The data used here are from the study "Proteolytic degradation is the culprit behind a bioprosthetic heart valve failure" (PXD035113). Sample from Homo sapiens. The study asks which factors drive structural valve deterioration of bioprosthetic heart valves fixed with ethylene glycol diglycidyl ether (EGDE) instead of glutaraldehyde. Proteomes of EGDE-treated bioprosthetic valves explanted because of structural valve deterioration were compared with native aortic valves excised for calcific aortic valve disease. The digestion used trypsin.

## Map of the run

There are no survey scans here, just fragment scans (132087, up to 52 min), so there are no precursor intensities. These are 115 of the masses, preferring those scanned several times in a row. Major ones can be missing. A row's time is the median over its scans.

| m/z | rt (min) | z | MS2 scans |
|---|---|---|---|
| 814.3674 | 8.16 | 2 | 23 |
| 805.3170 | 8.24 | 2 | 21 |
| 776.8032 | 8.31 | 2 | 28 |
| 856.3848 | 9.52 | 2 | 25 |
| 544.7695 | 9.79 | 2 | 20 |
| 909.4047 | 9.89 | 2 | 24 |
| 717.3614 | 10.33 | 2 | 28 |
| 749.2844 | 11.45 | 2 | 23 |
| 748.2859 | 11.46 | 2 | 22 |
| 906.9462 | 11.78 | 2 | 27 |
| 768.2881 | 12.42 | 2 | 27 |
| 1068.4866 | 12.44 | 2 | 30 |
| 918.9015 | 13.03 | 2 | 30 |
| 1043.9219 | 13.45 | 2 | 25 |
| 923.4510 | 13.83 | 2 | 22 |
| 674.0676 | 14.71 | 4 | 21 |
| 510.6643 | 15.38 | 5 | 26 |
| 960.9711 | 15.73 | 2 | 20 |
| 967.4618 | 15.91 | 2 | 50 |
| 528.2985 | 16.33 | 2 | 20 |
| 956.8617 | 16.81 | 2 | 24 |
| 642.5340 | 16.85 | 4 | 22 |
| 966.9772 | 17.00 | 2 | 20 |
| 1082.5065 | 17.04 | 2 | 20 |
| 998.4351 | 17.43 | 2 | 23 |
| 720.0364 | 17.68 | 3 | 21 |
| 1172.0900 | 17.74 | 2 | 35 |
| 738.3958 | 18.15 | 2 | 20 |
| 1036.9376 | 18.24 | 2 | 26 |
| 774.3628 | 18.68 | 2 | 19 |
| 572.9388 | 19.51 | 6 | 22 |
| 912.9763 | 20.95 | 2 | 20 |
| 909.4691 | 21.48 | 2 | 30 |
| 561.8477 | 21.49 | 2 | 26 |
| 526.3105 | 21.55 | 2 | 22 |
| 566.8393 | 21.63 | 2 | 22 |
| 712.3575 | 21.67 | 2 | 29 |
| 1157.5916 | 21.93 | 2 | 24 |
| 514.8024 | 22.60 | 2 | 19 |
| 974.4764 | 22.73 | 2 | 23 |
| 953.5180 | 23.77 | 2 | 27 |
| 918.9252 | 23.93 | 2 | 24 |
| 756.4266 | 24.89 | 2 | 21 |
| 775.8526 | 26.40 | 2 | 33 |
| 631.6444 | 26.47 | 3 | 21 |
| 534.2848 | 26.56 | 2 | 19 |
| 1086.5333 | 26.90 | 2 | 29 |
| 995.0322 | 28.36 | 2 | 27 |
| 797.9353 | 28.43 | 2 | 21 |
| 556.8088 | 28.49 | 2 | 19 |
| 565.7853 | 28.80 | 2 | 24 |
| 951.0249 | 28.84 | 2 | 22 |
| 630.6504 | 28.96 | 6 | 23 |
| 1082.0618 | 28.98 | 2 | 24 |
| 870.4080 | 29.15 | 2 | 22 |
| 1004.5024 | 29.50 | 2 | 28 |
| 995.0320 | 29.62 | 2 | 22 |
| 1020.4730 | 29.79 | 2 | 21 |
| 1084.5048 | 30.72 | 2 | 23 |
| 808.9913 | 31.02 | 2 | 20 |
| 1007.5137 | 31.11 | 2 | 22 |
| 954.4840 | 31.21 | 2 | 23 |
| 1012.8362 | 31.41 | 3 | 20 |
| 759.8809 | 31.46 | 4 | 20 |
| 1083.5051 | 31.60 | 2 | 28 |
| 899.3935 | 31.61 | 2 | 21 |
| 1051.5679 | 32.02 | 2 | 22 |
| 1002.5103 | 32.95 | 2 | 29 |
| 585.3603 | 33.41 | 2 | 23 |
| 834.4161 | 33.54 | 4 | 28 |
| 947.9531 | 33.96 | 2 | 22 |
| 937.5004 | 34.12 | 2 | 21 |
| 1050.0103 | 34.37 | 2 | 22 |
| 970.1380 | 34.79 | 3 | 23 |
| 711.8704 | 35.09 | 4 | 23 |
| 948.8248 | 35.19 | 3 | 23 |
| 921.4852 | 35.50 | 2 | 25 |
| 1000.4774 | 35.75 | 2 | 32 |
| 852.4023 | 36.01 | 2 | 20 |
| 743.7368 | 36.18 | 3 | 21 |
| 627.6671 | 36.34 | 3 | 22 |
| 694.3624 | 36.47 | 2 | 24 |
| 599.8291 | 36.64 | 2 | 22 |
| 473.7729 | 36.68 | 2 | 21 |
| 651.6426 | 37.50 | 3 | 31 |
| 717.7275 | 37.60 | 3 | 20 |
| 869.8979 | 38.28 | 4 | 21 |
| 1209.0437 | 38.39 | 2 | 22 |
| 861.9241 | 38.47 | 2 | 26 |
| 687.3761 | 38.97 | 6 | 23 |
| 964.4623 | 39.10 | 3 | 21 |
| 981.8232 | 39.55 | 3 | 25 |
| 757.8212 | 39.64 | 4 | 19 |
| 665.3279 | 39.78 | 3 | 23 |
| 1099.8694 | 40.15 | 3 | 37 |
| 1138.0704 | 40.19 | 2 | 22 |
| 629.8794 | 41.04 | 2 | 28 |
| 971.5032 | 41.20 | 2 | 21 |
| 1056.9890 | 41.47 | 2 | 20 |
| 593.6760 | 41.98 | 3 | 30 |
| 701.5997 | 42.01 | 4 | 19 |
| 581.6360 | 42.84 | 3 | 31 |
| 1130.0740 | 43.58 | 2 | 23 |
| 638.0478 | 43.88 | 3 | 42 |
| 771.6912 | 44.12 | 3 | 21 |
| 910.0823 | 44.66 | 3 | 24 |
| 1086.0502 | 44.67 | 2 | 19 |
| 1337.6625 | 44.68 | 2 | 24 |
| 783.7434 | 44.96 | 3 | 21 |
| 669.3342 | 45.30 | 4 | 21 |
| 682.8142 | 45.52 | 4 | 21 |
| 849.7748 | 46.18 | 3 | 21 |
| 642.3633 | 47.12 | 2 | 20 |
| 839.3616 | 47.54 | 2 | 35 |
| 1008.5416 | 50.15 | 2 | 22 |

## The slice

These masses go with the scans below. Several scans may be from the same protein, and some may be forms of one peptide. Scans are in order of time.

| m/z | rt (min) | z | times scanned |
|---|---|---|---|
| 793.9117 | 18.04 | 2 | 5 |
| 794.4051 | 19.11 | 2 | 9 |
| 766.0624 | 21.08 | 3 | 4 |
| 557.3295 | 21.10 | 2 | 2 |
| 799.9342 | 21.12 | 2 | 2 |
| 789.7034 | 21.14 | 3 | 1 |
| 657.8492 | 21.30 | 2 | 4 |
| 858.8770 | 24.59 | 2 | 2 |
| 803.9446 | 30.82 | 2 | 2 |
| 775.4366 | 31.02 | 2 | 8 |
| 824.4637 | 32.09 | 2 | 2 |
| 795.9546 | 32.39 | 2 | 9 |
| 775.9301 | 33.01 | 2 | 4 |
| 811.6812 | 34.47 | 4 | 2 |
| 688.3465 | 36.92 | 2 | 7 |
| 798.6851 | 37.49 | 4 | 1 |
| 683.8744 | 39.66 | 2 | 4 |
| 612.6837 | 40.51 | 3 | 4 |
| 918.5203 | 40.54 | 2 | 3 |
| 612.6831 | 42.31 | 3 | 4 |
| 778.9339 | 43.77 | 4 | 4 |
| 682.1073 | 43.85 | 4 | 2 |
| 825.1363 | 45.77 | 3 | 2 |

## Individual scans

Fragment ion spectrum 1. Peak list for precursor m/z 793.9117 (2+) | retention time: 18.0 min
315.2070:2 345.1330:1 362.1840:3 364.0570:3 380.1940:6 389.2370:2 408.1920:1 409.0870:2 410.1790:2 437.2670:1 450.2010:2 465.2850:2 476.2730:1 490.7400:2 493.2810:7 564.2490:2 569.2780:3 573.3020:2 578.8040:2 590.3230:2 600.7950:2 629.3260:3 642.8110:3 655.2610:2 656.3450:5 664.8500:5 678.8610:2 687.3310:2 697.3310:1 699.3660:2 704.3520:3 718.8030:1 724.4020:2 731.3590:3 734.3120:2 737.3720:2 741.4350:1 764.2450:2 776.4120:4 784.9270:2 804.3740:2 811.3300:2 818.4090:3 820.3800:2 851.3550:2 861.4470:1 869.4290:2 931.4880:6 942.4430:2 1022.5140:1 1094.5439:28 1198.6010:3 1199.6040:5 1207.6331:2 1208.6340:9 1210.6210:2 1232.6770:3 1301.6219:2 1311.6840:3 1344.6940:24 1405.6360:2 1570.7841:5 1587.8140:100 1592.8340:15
Candidate sequences:
1. LEHLYLNNNSIEK	0.99
Protein: Prolargin (PRELP, P51888)
Fragment matches: b3-H2O+ (362.1840); b3+ (380.1940); y3+ (389.2370); a4+ (465.2850); y4+ (476.2730); b8-NH3++ (490.7400); b4+ (493.2810); y5+ (590.3230); b5+ (656.3450); y6-NH3+ (687.3310); y6+ (704.3520); y12++ (737.3720); y7+ (818.4090); y8+ (931.4880); y9+ (1094.5439); b10+ (1198.6010); y10+ (1207.6331); b11+ (1311.6840); y11+ (1344.6940)

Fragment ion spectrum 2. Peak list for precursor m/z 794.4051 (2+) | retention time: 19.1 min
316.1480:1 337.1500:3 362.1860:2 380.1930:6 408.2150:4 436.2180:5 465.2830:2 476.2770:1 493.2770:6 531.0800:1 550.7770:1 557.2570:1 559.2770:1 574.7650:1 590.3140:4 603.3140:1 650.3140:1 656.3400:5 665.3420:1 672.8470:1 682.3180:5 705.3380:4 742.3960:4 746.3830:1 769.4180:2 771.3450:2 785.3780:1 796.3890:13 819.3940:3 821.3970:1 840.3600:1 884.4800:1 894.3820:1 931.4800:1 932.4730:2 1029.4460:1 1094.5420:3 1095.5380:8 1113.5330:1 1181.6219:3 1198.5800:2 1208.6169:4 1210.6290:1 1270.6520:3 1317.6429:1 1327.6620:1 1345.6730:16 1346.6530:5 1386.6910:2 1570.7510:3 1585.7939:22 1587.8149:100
Against scan 1, this peptide measures about 0.99 Da heavier. Shared peaks include scan 1's b3+, b4+, b5+, y4+ and y5+. Moved by the same mass: that scan's y6+ to 705.3380, y7+ to 819.3940, y8+ to 932.4730, y9+ to 1095.5380, y10+ to 1208.6169.
Candidate sequences:
1. LEHLYLNN(+0.98)NSIEK	0.90
Protein: Prolargin (PRELP, P51888)
Fragment matches: b3-H2O+ (362.1860); b3+ (380.1930); a4+ (465.2830); y4+ (476.2770); b4+ (493.2770); y5+ (590.3140); b5+ (656.3400); y6+ (705.3380); b6+ (769.4180); y7+ (819.3940); y8+ (932.4730); b9-H2O+ (1094.5420); y9+ (1095.5380); y10+ (1208.6169); y11-H2O+ (1327.6620); y11+ (1345.6730)

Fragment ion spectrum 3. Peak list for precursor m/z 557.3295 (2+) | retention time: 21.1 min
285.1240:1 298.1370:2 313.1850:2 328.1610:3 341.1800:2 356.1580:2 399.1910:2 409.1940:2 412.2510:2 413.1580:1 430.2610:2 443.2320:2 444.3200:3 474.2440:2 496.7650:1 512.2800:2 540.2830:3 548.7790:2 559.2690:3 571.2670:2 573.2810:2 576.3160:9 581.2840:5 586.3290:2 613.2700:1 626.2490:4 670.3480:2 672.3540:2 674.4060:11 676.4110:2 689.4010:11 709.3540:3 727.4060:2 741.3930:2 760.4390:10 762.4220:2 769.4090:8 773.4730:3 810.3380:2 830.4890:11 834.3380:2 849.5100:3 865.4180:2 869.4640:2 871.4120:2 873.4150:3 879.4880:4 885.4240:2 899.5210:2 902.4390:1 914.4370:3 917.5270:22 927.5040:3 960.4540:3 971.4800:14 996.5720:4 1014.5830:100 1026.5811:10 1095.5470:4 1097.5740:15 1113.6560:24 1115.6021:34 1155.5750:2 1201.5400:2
Candidate sequences:
1. VPSGVTEVVVK	0.99
Protein: Clusterin (CLU, P10909)
Fragment matches: a4+ (313.1850); b4+ (341.1800); y4+ (444.3200); PSGVTE internal (571.2670); b7+ (670.3480); y6+ (674.4060); b8+ (769.4090); y7+ (773.4730); y8+ (830.4890); y9-H2O+ (899.5210); y9+ (917.5270); y10-H2O+ (996.5720); y10+ (1014.5830)

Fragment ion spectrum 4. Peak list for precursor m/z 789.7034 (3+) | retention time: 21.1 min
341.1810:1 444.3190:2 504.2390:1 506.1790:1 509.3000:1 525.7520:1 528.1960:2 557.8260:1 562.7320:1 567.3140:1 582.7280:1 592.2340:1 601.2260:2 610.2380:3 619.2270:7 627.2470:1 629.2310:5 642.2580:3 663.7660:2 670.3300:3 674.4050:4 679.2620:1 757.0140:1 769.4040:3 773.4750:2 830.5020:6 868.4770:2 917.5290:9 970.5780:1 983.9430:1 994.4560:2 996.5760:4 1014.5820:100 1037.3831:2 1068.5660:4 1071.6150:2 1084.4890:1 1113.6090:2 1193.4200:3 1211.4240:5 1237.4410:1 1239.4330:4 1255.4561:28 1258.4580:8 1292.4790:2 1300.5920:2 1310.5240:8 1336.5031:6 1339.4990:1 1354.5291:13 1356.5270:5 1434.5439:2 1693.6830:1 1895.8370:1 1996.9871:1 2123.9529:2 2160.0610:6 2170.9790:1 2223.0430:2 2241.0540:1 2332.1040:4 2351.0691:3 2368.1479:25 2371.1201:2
Candidate sequences:
1. VTTVASHTSDSDVPSGVTEVVVK with an iron(III) ion in place of three protons (+52.911 Da); the site is not settled	0.40
2. none of these	0.60
Protein: Clusterin (CLU, P10909), if the peptide is right
Fragment matches: VPSG internal (341.1810); y4+ (444.3190); y6+ (674.4050); y7+ (773.4750); y8+ (830.5020); y9+ (917.5290); y19++ (983.9430); y10-H2O+ (996.5760); y10+ (1014.5820); b17+ (1693.6830); y18+ (1895.8370)

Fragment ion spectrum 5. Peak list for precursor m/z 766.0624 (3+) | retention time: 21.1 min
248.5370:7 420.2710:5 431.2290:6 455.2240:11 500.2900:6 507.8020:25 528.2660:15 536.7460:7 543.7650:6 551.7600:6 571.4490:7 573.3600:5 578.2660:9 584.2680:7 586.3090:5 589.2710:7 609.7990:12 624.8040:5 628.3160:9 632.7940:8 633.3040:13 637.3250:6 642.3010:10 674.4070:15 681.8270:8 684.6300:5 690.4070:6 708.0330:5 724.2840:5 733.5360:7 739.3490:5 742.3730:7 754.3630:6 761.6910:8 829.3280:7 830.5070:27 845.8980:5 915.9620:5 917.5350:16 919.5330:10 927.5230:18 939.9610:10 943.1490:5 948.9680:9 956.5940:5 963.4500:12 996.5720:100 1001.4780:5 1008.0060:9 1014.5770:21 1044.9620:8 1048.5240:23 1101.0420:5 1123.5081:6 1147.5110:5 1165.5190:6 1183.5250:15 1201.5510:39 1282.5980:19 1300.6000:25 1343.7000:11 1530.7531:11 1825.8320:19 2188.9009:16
Candidate sequences:
1. VTT(-18.01)VASHTSDSDVPSGVTEVVVK	0.10
2. VTTVASHT(-18.01)SDSDVPSGVTEVVVK	0.10
3. VTTVAS(-18.01)HTSDSDVPSGVTEVVVK	0.05
4. VTTVASHTS(-18.01)DSDVPSGVTEVVVK	0.05
5. none of these	0.70
These differ only in where the modification sits.
Protein: Clusterin (CLU, P10909), if the peptide is right
Fragment matches for the first candidate: y10++ (507.8020); y5+ (573.3600); b13-H2O++ (632.7940); y6+ (674.4070); y8+ (830.5070); y9+ (917.5350); y19-NH3++ (948.9680); b10-H2O+ (963.4500); y10-H2O+ (996.5720); y10+ (1014.5770); y21++ (1048.5240); b12-H2O+ (1165.5190); b12+ (1183.5250); b13+ (1282.5980)

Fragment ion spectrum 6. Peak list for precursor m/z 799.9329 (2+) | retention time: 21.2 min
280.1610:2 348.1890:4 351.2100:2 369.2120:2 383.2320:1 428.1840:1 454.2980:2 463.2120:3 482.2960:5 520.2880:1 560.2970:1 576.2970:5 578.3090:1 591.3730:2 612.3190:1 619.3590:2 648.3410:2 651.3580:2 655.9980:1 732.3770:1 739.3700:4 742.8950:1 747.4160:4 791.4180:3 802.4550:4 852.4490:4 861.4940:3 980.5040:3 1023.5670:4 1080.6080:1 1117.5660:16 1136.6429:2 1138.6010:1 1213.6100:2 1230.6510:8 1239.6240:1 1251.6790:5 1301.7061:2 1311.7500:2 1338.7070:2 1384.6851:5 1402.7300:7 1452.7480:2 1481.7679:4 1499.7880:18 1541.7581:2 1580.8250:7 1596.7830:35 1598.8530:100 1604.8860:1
Candidate sequences:
1. VPTAIHQLYLDSNK	0.99
Protein: Prolargin (PRELP, P51888)
Fragment matches: b3-H2O+ (280.1610); y3+ (348.1890); b4+ (369.2120); PTAI internal (383.2320); y4+ (463.2120); b5+ (482.2960); PTAIH internal (520.2880); y5+ (576.2970); b6+ (619.3590); y11++ (651.3580); y6+ (739.3700); b7+ (747.4160); p-NH3++ (791.4180); y7+ (852.4490); y8+ (980.5040); b9+ (1023.5670); y9+ (1117.5660); b10+ (1136.6429); y10-NH3+ (1213.6100); y10+ (1230.6510); b11+ (1251.6790); y11+ (1301.7061); b12+ (1338.7070); y12+ (1402.7300); b13+ (1452.7480); y13-H2O+ (1481.7679); y13+ (1499.7880); p+ (1598.8530)

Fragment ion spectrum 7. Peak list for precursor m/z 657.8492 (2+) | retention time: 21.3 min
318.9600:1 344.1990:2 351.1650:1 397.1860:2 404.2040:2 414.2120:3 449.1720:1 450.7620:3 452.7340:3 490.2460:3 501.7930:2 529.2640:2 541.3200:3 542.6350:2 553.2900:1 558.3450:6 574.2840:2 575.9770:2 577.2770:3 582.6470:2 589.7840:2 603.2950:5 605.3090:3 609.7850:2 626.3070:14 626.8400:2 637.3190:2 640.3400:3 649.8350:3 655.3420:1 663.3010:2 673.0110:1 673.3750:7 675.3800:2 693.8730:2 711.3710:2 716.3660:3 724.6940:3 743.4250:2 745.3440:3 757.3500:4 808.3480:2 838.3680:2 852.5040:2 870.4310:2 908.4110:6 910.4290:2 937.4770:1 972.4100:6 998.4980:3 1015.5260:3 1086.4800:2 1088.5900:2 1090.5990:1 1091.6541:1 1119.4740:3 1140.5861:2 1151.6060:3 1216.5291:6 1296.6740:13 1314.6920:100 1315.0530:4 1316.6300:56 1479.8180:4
Candidate sequences:
1. WINLDN(+0.98)NRIR	0.80
2. none of these	0.20
Protein: Prolargin (PRELP, P51888), if the peptide is right
Fragment matches: b3-NH3+ (397.1860); b3+ (414.2120); y4-NH3+ (541.3200); y4+ (558.3450); y5+ (673.3750); b6+ (757.3500); y8-NH3+ (998.4980); y8+ (1015.5260); b9+ (1140.5861); p+ (1314.6920)

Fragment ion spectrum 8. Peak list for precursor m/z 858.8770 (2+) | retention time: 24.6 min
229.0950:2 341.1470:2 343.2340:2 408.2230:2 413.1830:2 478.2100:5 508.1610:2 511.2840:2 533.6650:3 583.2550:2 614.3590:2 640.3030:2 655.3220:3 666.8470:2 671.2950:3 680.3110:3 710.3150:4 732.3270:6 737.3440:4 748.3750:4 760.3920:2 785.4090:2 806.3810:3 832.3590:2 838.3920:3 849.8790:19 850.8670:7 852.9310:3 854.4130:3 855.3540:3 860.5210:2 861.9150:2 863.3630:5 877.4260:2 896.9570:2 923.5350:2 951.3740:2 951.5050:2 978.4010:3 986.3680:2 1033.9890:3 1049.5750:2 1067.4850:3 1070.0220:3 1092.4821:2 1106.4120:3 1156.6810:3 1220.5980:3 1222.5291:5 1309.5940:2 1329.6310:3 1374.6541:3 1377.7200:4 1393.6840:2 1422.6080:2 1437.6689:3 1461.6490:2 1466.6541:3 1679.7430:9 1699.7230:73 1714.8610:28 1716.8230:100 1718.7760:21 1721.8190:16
Candidate sequences:
1. QQTHMLDVMQDHFS	0.60
2. none of these	0.40
Protein: Clusterin (CLU, P10909), if the peptide is right
Fragment matches: b3-NH3+ (341.1470); b4-NH3+ (478.2100); y11-H2O++ (671.2950); p-H2O++ (849.8790); y7+ (863.3630); y8+ (978.4010); b9-NH3+ (1067.4850); y10+ (1222.5291)

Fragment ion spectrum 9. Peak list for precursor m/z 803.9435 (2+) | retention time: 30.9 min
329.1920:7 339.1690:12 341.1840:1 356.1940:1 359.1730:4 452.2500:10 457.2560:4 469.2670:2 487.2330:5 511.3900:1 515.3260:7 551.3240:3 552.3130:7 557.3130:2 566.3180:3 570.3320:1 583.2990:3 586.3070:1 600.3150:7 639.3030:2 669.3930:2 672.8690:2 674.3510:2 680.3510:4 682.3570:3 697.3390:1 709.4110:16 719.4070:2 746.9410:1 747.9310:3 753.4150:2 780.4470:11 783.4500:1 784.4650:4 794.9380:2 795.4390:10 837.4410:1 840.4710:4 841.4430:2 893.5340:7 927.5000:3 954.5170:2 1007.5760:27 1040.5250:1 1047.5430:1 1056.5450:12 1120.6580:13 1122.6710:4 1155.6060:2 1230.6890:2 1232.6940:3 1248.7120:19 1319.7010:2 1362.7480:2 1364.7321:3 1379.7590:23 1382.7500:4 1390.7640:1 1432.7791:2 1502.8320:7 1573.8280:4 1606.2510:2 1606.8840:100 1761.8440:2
Candidate sequences:
1. NLMQLNLAH(+57.02)NILR	0.90
Protein: Prolargin (PRELP, P51888)
Fragment matches: QLN internal (356.1940); b3+ (359.1730); b4+ (487.2330); y4+ (515.3260); y9-NH3++ (552.3130); b5-NH3+ (583.2990); b5+ (600.3150); b6-NH3+ (697.3390); y5+ (709.4110); y6+ (780.4470); p-H2O++ (794.9380); p-NH3++ (795.4390); y7+ (893.5340); y8+ (1007.5760); y9+ (1120.6580); y10+ (1248.7120); b11+ (1319.7010); y11-NH3+ (1362.7480); y11+ (1379.7590); b12+ (1432.7791); p+ (1606.8840)

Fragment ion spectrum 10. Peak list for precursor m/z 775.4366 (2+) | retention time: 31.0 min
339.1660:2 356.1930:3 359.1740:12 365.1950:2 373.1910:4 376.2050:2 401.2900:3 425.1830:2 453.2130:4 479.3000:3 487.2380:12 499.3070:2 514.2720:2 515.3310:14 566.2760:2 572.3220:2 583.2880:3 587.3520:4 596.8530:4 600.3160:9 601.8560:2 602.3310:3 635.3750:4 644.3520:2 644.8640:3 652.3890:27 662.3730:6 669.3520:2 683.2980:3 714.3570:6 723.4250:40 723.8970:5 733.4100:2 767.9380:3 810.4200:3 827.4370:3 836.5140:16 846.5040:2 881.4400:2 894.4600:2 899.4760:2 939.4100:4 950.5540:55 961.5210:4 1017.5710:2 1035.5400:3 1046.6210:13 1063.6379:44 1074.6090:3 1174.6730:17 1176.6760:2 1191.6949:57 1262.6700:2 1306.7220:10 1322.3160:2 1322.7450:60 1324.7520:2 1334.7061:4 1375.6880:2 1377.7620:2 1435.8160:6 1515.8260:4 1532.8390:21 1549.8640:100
Against scan 9, this peptide measures about 57.01 Da lighter. Recurring here: that scan's b3+, b4+, b5+ and y4+. Shifted by that mass: scan 9's b11+ to 1262.6700, y5+ to 652.3890, y6+ to 723.4250, y7+ to 836.5140, y8+ to 950.5540.
Candidate sequences:
1. NLMQLNLAHNILR	0.99
Protein: Prolargin (PRELP, P51888)
Fragment matches: QLN internal (356.1930); b3+ (359.1740); HNI internal (365.1950); LMQ internal (373.1910); y3+ (401.2900); b4+ (487.2380); y4+ (515.3310); a5+ (572.3220); b5-NH3+ (583.2880); b5+ (600.3160); y5+ (652.3890); b6+ (714.3570); y6+ (723.4250); b7-NH3+ (810.4200); b7+ (827.4370); y7+ (836.5140); y8+ (950.5540); b9+ (1035.5400); y9-NH3+ (1046.6210); y9+ (1063.6379); y10-NH3+ (1174.6730); y10+ (1191.6949); b11+ (1262.6700); y11+ (1322.7450); y12+ (1435.8160); p+ (1549.8640)

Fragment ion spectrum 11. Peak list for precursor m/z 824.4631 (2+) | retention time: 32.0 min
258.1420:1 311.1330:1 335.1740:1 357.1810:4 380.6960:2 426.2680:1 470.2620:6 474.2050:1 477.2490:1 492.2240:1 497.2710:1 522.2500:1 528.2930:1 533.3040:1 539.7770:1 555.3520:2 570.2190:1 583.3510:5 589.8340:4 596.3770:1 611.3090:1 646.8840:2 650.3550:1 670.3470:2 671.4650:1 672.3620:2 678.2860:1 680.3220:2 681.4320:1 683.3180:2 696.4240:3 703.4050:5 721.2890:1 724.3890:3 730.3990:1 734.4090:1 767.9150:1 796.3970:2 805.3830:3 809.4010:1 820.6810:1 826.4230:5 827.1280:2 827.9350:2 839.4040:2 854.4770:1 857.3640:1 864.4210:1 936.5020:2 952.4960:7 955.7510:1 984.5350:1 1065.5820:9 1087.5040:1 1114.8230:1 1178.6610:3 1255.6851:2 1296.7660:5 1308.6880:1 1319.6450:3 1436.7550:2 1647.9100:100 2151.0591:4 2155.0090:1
Candidate sequences:
1. LENLLLLDLQH(+57.02)NR	0.70
2. none of these	0.30
Protein: Prolargin (PRELP, P51888), if the peptide is right
Fragment matches: b3+ (357.1810); b4+ (470.2620); y8++ (533.3040); a5+ (555.3520); b5+ (583.3510); y9++ (589.8340); y4+ (611.3090); b6+ (696.4240); y11++ (703.4050); y5+ (724.3890); y12++ (767.9150); y6+ (839.4040); y7+ (952.4960); y8+ (1065.5820); y9+ (1178.6610)

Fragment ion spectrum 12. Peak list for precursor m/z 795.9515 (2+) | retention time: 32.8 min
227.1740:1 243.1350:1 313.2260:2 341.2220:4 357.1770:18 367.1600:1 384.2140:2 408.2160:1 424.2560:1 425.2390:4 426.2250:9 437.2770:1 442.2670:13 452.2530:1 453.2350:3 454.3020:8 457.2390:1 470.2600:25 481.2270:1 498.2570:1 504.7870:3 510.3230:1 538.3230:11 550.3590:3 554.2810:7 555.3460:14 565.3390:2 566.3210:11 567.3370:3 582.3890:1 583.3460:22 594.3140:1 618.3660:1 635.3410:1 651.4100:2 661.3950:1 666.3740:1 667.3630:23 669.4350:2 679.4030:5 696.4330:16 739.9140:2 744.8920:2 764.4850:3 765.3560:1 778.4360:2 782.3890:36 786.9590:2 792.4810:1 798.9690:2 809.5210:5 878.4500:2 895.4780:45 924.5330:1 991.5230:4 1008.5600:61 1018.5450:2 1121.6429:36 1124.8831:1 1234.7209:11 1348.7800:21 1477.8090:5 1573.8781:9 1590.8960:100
Candidate sequences:
1. LENLLLLDLQHNR	0.99
Protein: Prolargin (PRELP, P51888)
Fragment matches: LL internal (227.1740); b2+ (243.1350); b3+ (357.1770); y3+ (426.2250); a4+ (442.2670); b4-H2O+ (452.2530); b4-NH3+ (453.2350); NLLL internal (454.3020); b4+ (470.2600); y8++ (504.7870); y4+ (554.2810); b5-H2O+ (565.3390); b5-NH3+ (566.3210); b5+ (583.3460); y11-NH3++ (666.3740); y5+ (667.3630); b6-NH3+ (679.4030); b6+ (696.4330); y6-NH3+ (765.3560); y6+ (782.3890); p-H2O++ (786.9590); b7-NH3+ (792.4810); b7+ (809.5210); y7-NH3+ (878.4500); y7+ (895.4780); b8+ (924.5330); y8-NH3+ (991.5230); y8+ (1008.5600); y9+ (1121.6429); y10+ (1234.7209); y11+ (1348.7800); y12+ (1477.8090); p+ (1590.8960)

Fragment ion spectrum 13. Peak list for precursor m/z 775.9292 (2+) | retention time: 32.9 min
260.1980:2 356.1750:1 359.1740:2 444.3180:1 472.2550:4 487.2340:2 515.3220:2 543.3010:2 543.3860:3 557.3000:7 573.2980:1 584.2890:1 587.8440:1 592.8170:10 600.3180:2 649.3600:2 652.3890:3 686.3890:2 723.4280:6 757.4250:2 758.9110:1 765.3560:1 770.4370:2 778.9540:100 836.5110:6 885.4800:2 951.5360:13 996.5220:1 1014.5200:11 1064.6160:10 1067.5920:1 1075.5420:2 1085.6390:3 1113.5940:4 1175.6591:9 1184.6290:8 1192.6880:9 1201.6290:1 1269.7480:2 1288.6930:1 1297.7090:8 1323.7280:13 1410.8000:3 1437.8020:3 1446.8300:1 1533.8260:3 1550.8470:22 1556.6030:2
Compared with scan 10, the neutral mass is about 0.99 Da heavier. The peaks in common include that scan's b3+, b4+, b5+, y5+, y6+ and y7+. Moved by the same mass: scan 10's y8+ to 951.5360, y9+ to 1064.6160, y10+ to 1192.6880, y11+ to 1323.7280.
Candidate sequences:
1. NLMQLN(+0.98)LAHNILR	0.99
Protein: Prolargin (PRELP, P51888)
Fragment matches: b3+ (359.1740); b4+ (487.2340); b5+ (600.3180); y5+ (652.3890); y6+ (723.4280); y7+ (836.5110); y8+ (951.5360); y9+ (1064.6160); y10-NH3+ (1175.6591); y10+ (1192.6880); y11+ (1323.7280); p+ (1550.8470)

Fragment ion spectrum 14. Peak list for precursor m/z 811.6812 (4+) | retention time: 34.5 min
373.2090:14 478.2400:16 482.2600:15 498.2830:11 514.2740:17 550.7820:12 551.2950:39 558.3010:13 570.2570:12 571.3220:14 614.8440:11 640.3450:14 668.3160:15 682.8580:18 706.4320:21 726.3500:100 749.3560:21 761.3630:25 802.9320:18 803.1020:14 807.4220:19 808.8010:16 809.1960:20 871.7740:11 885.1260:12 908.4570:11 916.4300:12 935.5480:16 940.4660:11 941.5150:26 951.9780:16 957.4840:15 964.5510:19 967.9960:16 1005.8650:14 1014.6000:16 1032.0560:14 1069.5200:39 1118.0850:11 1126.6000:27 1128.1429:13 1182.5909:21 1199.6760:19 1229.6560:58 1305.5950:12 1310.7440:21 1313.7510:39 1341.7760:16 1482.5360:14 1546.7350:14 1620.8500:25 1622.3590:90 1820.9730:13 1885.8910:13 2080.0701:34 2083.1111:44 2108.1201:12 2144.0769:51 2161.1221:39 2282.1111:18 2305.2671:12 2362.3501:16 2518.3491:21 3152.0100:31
Candidate sequences:
1. MPPRVPTAIHQLYLDSNKIETIPN(+0.98)GYFK	0.85
2. none of these	0.15
Protein: Prolargin (PRELP, P51888)
Fragment matches: b4+ (482.2600); y4+ (514.2740); b11++ (614.8440); y6+ (726.3500); p-NH3++++ (807.4220); y8+ (940.4660); y16++ (951.9780); y26+++ (1005.8650); y9+ (1069.5200); y10+ (1182.5909); y16-NH3+ (1885.8910); y18+ (2144.0769); b22+ (2518.3491)

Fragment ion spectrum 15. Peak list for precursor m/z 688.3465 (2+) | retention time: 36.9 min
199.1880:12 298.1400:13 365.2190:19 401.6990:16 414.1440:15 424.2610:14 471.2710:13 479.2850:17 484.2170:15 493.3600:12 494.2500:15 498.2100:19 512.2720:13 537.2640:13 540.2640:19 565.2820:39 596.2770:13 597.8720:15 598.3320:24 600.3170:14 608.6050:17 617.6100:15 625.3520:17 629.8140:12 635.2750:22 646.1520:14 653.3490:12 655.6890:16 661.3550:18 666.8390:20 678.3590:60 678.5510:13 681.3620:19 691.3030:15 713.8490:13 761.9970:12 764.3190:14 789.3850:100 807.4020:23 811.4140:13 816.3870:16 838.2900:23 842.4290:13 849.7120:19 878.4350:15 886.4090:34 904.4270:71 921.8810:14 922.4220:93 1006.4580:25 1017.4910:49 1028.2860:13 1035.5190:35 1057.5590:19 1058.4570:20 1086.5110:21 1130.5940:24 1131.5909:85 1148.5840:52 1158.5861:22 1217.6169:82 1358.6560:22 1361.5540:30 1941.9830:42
Candidate sequences: no reliable match

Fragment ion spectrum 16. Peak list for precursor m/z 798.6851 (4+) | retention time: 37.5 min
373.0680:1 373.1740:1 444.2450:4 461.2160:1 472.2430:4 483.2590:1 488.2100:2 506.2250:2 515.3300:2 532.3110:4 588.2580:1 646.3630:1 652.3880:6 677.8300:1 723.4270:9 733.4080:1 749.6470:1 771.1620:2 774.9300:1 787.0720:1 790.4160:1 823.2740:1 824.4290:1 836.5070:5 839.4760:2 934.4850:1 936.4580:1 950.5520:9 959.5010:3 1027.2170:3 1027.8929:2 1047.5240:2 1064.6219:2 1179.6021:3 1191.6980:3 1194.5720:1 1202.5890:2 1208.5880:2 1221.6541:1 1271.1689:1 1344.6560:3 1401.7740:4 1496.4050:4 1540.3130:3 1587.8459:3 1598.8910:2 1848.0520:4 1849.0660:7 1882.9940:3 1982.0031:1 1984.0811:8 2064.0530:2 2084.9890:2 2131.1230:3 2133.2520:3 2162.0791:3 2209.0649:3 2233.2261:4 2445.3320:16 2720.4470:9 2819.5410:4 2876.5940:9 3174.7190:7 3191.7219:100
Against scan 10, this peptide measures about 1641.85 Da heavier. Shared peaks include scan 10's y4+, y5+, y6+, y7+, y8+ and y10+.
Candidate sequences:
1. LSDGVFKPDTFHGLKNLMQLNLAHNILR	0.90
Protein: Prolargin (PRELP, P51888)
Fragment matches: b4+ (373.1740); a5+ (444.2450); b5+ (472.2430); y4+ (515.3300); y5+ (652.3880); y6+ (723.4270); y7+ (836.5070); y14++ (839.4760); y8+ (950.5520); b9+ (959.5010); y10+ (1191.6980); b12+ (1344.6560); y24-NH3++ (1401.7740); y16+ (1848.0520); y16+ isotope (1849.0660); y19+ (2233.2261); y21+ (2445.3320); y23+ (2720.4470); y24+ (2819.5410); y25+ (2876.5940); p+ (3191.7219)

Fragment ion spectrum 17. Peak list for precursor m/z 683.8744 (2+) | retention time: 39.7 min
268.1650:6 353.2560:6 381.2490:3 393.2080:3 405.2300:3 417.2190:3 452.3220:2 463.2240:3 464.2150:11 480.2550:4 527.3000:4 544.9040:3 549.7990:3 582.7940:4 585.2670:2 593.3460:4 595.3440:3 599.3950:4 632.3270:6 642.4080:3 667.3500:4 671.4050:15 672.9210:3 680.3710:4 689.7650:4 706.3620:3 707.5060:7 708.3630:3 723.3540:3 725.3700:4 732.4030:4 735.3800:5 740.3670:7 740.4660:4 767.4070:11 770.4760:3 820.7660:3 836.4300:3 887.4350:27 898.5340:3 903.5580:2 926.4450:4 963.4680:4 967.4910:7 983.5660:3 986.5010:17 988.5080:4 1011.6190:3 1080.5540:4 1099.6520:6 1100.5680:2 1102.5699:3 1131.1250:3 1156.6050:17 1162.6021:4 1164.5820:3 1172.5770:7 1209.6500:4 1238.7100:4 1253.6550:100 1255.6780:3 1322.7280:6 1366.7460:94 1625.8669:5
Candidate sequences:
1. LPGLVFLYM(+57.02)EK	0.45
2. LPGLVFLYME(+57.02)K	0.25
3. none of these	0.30
These differ only in where the modification sits.
Protein: Prolargin (PRELP, P51888), if the peptide is right
Fragment matches for the first candidate: b3+ (268.1650); a4+ (353.2560); b4+ (381.2490); y3+ (464.2150); y5+ (740.3670); b7+ (740.4660); y6+ (887.4350); y7+ (986.5010); y9+ (1156.6050); y10+ (1253.6550); p+ (1366.7460)

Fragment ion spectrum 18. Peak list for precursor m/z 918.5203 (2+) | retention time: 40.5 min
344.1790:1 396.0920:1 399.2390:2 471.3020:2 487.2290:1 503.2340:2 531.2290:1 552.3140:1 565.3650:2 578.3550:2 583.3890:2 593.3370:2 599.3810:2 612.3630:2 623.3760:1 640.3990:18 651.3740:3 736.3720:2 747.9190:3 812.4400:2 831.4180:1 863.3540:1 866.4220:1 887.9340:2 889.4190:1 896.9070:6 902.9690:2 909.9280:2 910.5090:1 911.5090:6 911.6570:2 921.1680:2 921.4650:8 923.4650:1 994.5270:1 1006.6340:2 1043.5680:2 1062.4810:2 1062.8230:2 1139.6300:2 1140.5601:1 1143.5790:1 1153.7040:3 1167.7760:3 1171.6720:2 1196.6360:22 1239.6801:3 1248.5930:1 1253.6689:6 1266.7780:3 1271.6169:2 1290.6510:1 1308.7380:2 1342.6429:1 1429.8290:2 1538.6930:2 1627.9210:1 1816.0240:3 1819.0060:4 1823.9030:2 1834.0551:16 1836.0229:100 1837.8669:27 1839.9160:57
Candidate sequences:
1. VLEK(+57.02)LPGLVFLYMEK	0.70
2. none of these	0.30
Protein: Prolargin (PRELP, P51888), if the peptide is right
Fragment matches: b5-NH3+ (623.3760); b5+ (640.3990); y12++ (747.9190); y13++ (812.4400); b9+ (1006.6340); b10+ (1153.7040); y10+ (1196.6360); b11+ (1266.7780); b12+ (1429.8290); p+ (1836.0229)

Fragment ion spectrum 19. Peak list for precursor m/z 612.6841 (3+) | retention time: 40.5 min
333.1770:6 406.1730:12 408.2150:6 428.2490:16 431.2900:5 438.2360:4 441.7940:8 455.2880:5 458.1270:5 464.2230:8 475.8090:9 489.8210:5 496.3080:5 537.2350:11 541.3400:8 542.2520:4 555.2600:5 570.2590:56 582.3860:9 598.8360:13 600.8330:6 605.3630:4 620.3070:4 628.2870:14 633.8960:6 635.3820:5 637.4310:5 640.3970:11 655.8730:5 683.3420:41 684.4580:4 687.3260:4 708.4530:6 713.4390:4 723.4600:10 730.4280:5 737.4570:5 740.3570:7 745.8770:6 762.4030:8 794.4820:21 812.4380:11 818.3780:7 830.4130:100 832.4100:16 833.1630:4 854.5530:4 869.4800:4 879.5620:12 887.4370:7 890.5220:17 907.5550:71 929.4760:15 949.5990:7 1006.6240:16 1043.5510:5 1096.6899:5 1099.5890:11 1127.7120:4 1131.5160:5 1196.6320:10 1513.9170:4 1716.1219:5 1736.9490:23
Candidate sequences:
1. VLEK(+57.02)LPGLVFLYMEK	0.45
2. VLE(+57.02)KLPGLVFLYMEK	0.25
3. (+57.02)-VLEKLPGLVFLYMEK	0.05
4. none of these	0.25
These differ only in where the modification sits.
Protein: Prolargin (PRELP, P51888), if the peptide is right
Fragment matches for the first candidate: LEK(+57.02) internal (428.2490); LYME internal (537.2350); FLYM internal (555.2600); y4+ (570.2590); b11++ (633.8960); b5+ (640.3970); y5+ (683.3420); b6+ (737.4570); b7+ (794.4820); y13++ (812.4380); y6+ (830.4130); a8+ (879.5620); b8-NH3+ (890.5220); b8+ (907.5550); y7+ (929.4760); b9+ (1006.6240); y9+ (1099.5890); y10+ (1196.6320); y14+ (1736.9490)

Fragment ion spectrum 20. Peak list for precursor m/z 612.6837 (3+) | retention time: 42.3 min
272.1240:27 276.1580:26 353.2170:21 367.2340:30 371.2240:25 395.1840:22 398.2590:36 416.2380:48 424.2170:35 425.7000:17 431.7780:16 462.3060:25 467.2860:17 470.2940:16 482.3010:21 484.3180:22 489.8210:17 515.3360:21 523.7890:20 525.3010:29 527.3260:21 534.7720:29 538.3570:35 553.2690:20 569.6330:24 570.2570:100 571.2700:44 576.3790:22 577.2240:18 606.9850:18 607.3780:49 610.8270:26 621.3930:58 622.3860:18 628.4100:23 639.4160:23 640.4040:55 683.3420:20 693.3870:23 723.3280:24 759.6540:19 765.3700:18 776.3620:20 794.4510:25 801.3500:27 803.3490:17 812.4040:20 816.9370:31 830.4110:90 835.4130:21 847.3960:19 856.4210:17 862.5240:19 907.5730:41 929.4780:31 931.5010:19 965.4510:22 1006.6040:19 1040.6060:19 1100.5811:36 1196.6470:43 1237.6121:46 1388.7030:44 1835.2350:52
Candidate sequences:
1. (+57.02)-VLEKLPGLVFLYMEK	0.60
2. VLEK(+57.02)LPGLVFLYMEK	0.05
3. none of these	0.35
These differ only in where the modification sits.
Protein: Prolargin (PRELP, P51888), if the peptide is right
Fragment matches for the first candidate: y2+ (276.1580); PGLV internal (367.2340); a3+ (371.2240); b4+ (527.3260); y4+ (570.2570); b5-H2O+ (622.3860); b5+ (640.4040); y5+ (683.3420); y6-H2O+ (812.4040); y6+ (830.4110); b8+ (907.5730); y7+ (929.4780); y10+ (1196.6470)

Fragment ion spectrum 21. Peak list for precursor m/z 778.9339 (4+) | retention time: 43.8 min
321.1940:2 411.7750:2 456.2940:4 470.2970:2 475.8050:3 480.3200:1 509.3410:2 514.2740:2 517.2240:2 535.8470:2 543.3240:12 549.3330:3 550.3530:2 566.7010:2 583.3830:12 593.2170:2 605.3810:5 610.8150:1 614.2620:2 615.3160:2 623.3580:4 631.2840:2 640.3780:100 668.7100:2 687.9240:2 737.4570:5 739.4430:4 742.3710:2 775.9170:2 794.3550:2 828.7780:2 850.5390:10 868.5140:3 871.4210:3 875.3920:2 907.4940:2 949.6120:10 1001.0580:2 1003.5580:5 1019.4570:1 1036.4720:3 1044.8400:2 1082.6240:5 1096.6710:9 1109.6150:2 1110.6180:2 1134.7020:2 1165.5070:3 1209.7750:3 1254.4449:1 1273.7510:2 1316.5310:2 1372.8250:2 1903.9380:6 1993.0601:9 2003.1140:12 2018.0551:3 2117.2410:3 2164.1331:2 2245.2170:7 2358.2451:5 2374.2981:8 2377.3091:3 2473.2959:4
Candidate sequences:
1. VLEKLPGLVFLYMEKNQLEEVPSALPR	0.99
Protein: Prolargin (PRELP, P51888)
Fragment matches: y4+ (456.2940); b4+ (470.2970); y5+ (543.3240); b5+ (583.3830); b11++ (605.3810); y6-NH3+ (623.3580); y6+ (640.3780); b7+ (737.4570); y7+ (739.4430); b8+ (850.5390); b9+ (949.6120); b10+ (1096.6710); y10+ (1110.6180); b11+ (1209.7750); b12+ (1372.8250); y16+ (1903.9380); b17+ (2003.1140); y18+ (2164.1331); b19+ (2245.2170); y20-H2O+ (2358.2451); b20+ (2374.2981); b21+ (2473.2959)

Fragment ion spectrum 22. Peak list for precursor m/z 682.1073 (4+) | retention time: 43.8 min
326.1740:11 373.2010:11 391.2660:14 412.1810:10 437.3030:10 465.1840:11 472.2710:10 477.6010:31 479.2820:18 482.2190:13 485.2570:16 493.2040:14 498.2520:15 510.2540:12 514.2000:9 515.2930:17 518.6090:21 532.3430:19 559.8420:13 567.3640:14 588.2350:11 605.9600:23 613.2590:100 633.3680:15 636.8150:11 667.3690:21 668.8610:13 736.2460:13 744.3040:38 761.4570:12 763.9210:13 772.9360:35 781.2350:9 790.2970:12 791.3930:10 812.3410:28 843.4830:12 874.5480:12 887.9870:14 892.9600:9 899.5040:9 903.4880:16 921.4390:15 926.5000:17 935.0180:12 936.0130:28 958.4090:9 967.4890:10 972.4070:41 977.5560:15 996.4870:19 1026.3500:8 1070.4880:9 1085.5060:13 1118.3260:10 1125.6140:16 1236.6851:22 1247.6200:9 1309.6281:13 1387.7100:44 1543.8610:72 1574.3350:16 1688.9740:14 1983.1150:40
Candidate sequences:
1. YLRLDGNYLKPPIPLDLMMC(+57.02)FR	0.99
Protein: Prolargin (PRELP, P51888)
Fragment matches: PLD internal (326.1740); b12+++ (477.6010); y3+ (482.2190); b8++ (498.2520); b13+++ (515.2930); y4+ (613.2590); b11++ (667.3690); y5+ (744.3040); b13-NH3++ (763.9210); b16-NH3++ (926.5000); b16++ (935.0180); y7+ (972.4070); y8+ (1085.5060); b10+ (1236.6851); b13+ (1543.8610)

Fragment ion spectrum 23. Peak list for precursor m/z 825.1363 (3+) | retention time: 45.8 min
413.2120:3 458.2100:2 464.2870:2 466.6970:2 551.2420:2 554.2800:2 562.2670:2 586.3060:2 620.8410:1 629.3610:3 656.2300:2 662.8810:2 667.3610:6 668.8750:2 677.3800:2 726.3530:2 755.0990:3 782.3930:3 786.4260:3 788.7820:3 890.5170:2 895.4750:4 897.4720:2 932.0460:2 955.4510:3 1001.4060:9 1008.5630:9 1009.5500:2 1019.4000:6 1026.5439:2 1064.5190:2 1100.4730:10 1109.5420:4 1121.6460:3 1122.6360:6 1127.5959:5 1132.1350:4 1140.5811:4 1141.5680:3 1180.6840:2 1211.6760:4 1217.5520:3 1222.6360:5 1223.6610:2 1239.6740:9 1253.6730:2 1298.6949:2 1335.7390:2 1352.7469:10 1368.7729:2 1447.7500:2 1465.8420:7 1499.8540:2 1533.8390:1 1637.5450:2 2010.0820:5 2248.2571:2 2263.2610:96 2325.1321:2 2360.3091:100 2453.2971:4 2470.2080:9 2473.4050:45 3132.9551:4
Candidate sequences:
1. IPPGVFSK(+57.02)LENLLLLDLQHNR	0.45
2. IPPGVFSKLE(+57.02)NLLLLDLQHNR	0.25
3. none of these	0.30
These differ only in where the modification sits.
Protein: Prolargin (PRELP, P51888), if the peptide is right
Fragment matches for the first candidate: b5+ (464.2870); y4+ (554.2800); y5+ (667.3610); y6+ (782.3930); y7+ (895.4750); y8+ (1008.5630); y9+ (1121.6460); y19++ (1132.1350); a11+ (1211.6760); b11-NH3+ (1222.6360); b11+ (1239.6740); b12-NH3+ (1335.7390); b12+ (1352.7469); b13+ (1465.8420); y19+ (2263.2610); y20+ (2360.3091); p+ (2473.4050)

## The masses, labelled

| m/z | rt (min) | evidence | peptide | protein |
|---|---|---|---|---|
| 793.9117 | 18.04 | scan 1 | LEHLYLNNNSIEK | PRELP |
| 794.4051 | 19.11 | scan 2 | LEHLYLNN(+0.98)NSIEK | PRELP |
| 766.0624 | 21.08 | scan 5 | VTT(-18.01)VASHTSDSDVPSGVTEVVVK (only a guess) | CLU, if the peptide is right |
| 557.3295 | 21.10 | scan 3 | VPSGVTEVVVK | CLU |
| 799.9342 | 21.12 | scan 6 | VPTAIHQLYLDSNK | PRELP |
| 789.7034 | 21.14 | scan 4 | VTTVASHTSDSDVPSGVTEVVVK + an iron(III) ion in place of three protons (+52.911 Da) (site open) (only a guess) | CLU, if the peptide is right |
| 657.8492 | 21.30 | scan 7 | WINLDN(+0.98)NRIR (uncertain) | PRELP, if the peptide is right |
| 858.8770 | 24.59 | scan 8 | QQTHMLDVMQDHFS (uncertain) | CLU, if the peptide is right |
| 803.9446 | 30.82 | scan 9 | NLMQLNLAH(+57.02)NILR | PRELP |
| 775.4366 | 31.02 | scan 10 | NLMQLNLAHNILR | PRELP |
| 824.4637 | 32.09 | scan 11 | LENLLLLDLQH(+57.02)NR (uncertain) | PRELP, if the peptide is right |
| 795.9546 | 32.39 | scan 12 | LENLLLLDLQHNR | PRELP |
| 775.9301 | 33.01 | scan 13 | NLMQLN(+0.98)LAHNILR | PRELP |
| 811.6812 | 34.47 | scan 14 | MPPRVPTAIHQLYLDSNKIETIPN(+0.98)GYFK | PRELP |
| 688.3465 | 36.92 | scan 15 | unlabelled | - |
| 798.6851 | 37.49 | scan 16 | LSDGVFKPDTFHGLKNLMQLNLAHNILR | PRELP |
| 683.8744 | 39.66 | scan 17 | LPGLVFLYM(+57.02)EK (only a guess) | PRELP, if the peptide is right |
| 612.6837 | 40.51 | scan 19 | VLEK(+57.02)LPGLVFLYMEK (only a guess) | PRELP, if the peptide is right |
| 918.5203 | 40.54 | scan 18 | VLEK(+57.02)LPGLVFLYMEK (uncertain) | PRELP, if the peptide is right |
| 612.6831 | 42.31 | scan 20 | (+57.02)-VLEKLPGLVFLYMEK (uncertain) | PRELP, if the peptide is right |
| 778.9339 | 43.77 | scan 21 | VLEKLPGLVFLYMEKNQLEEVPSALPR | PRELP |
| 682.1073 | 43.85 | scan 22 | YLRLDGNYLKPPIPLDLMMC(+57.02)FR | PRELP |
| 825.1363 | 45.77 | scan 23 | IPPGVFSK(+57.02)LENLLLLDLQHNR (only a guess) | PRELP, if the peptide is right |

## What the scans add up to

- Scans 1, 2, 6, 9, 10, 12, 13, 14, 16, 21 and 22: 8 peptides of Prolargin (PRELP, P51888). These scans cover residues 145-171, 194-234, 236-263, 313-325 and 354-375 of its 382 residues. Scans 7, 11, 17, 18, 19, 20 and 23 may belong here too.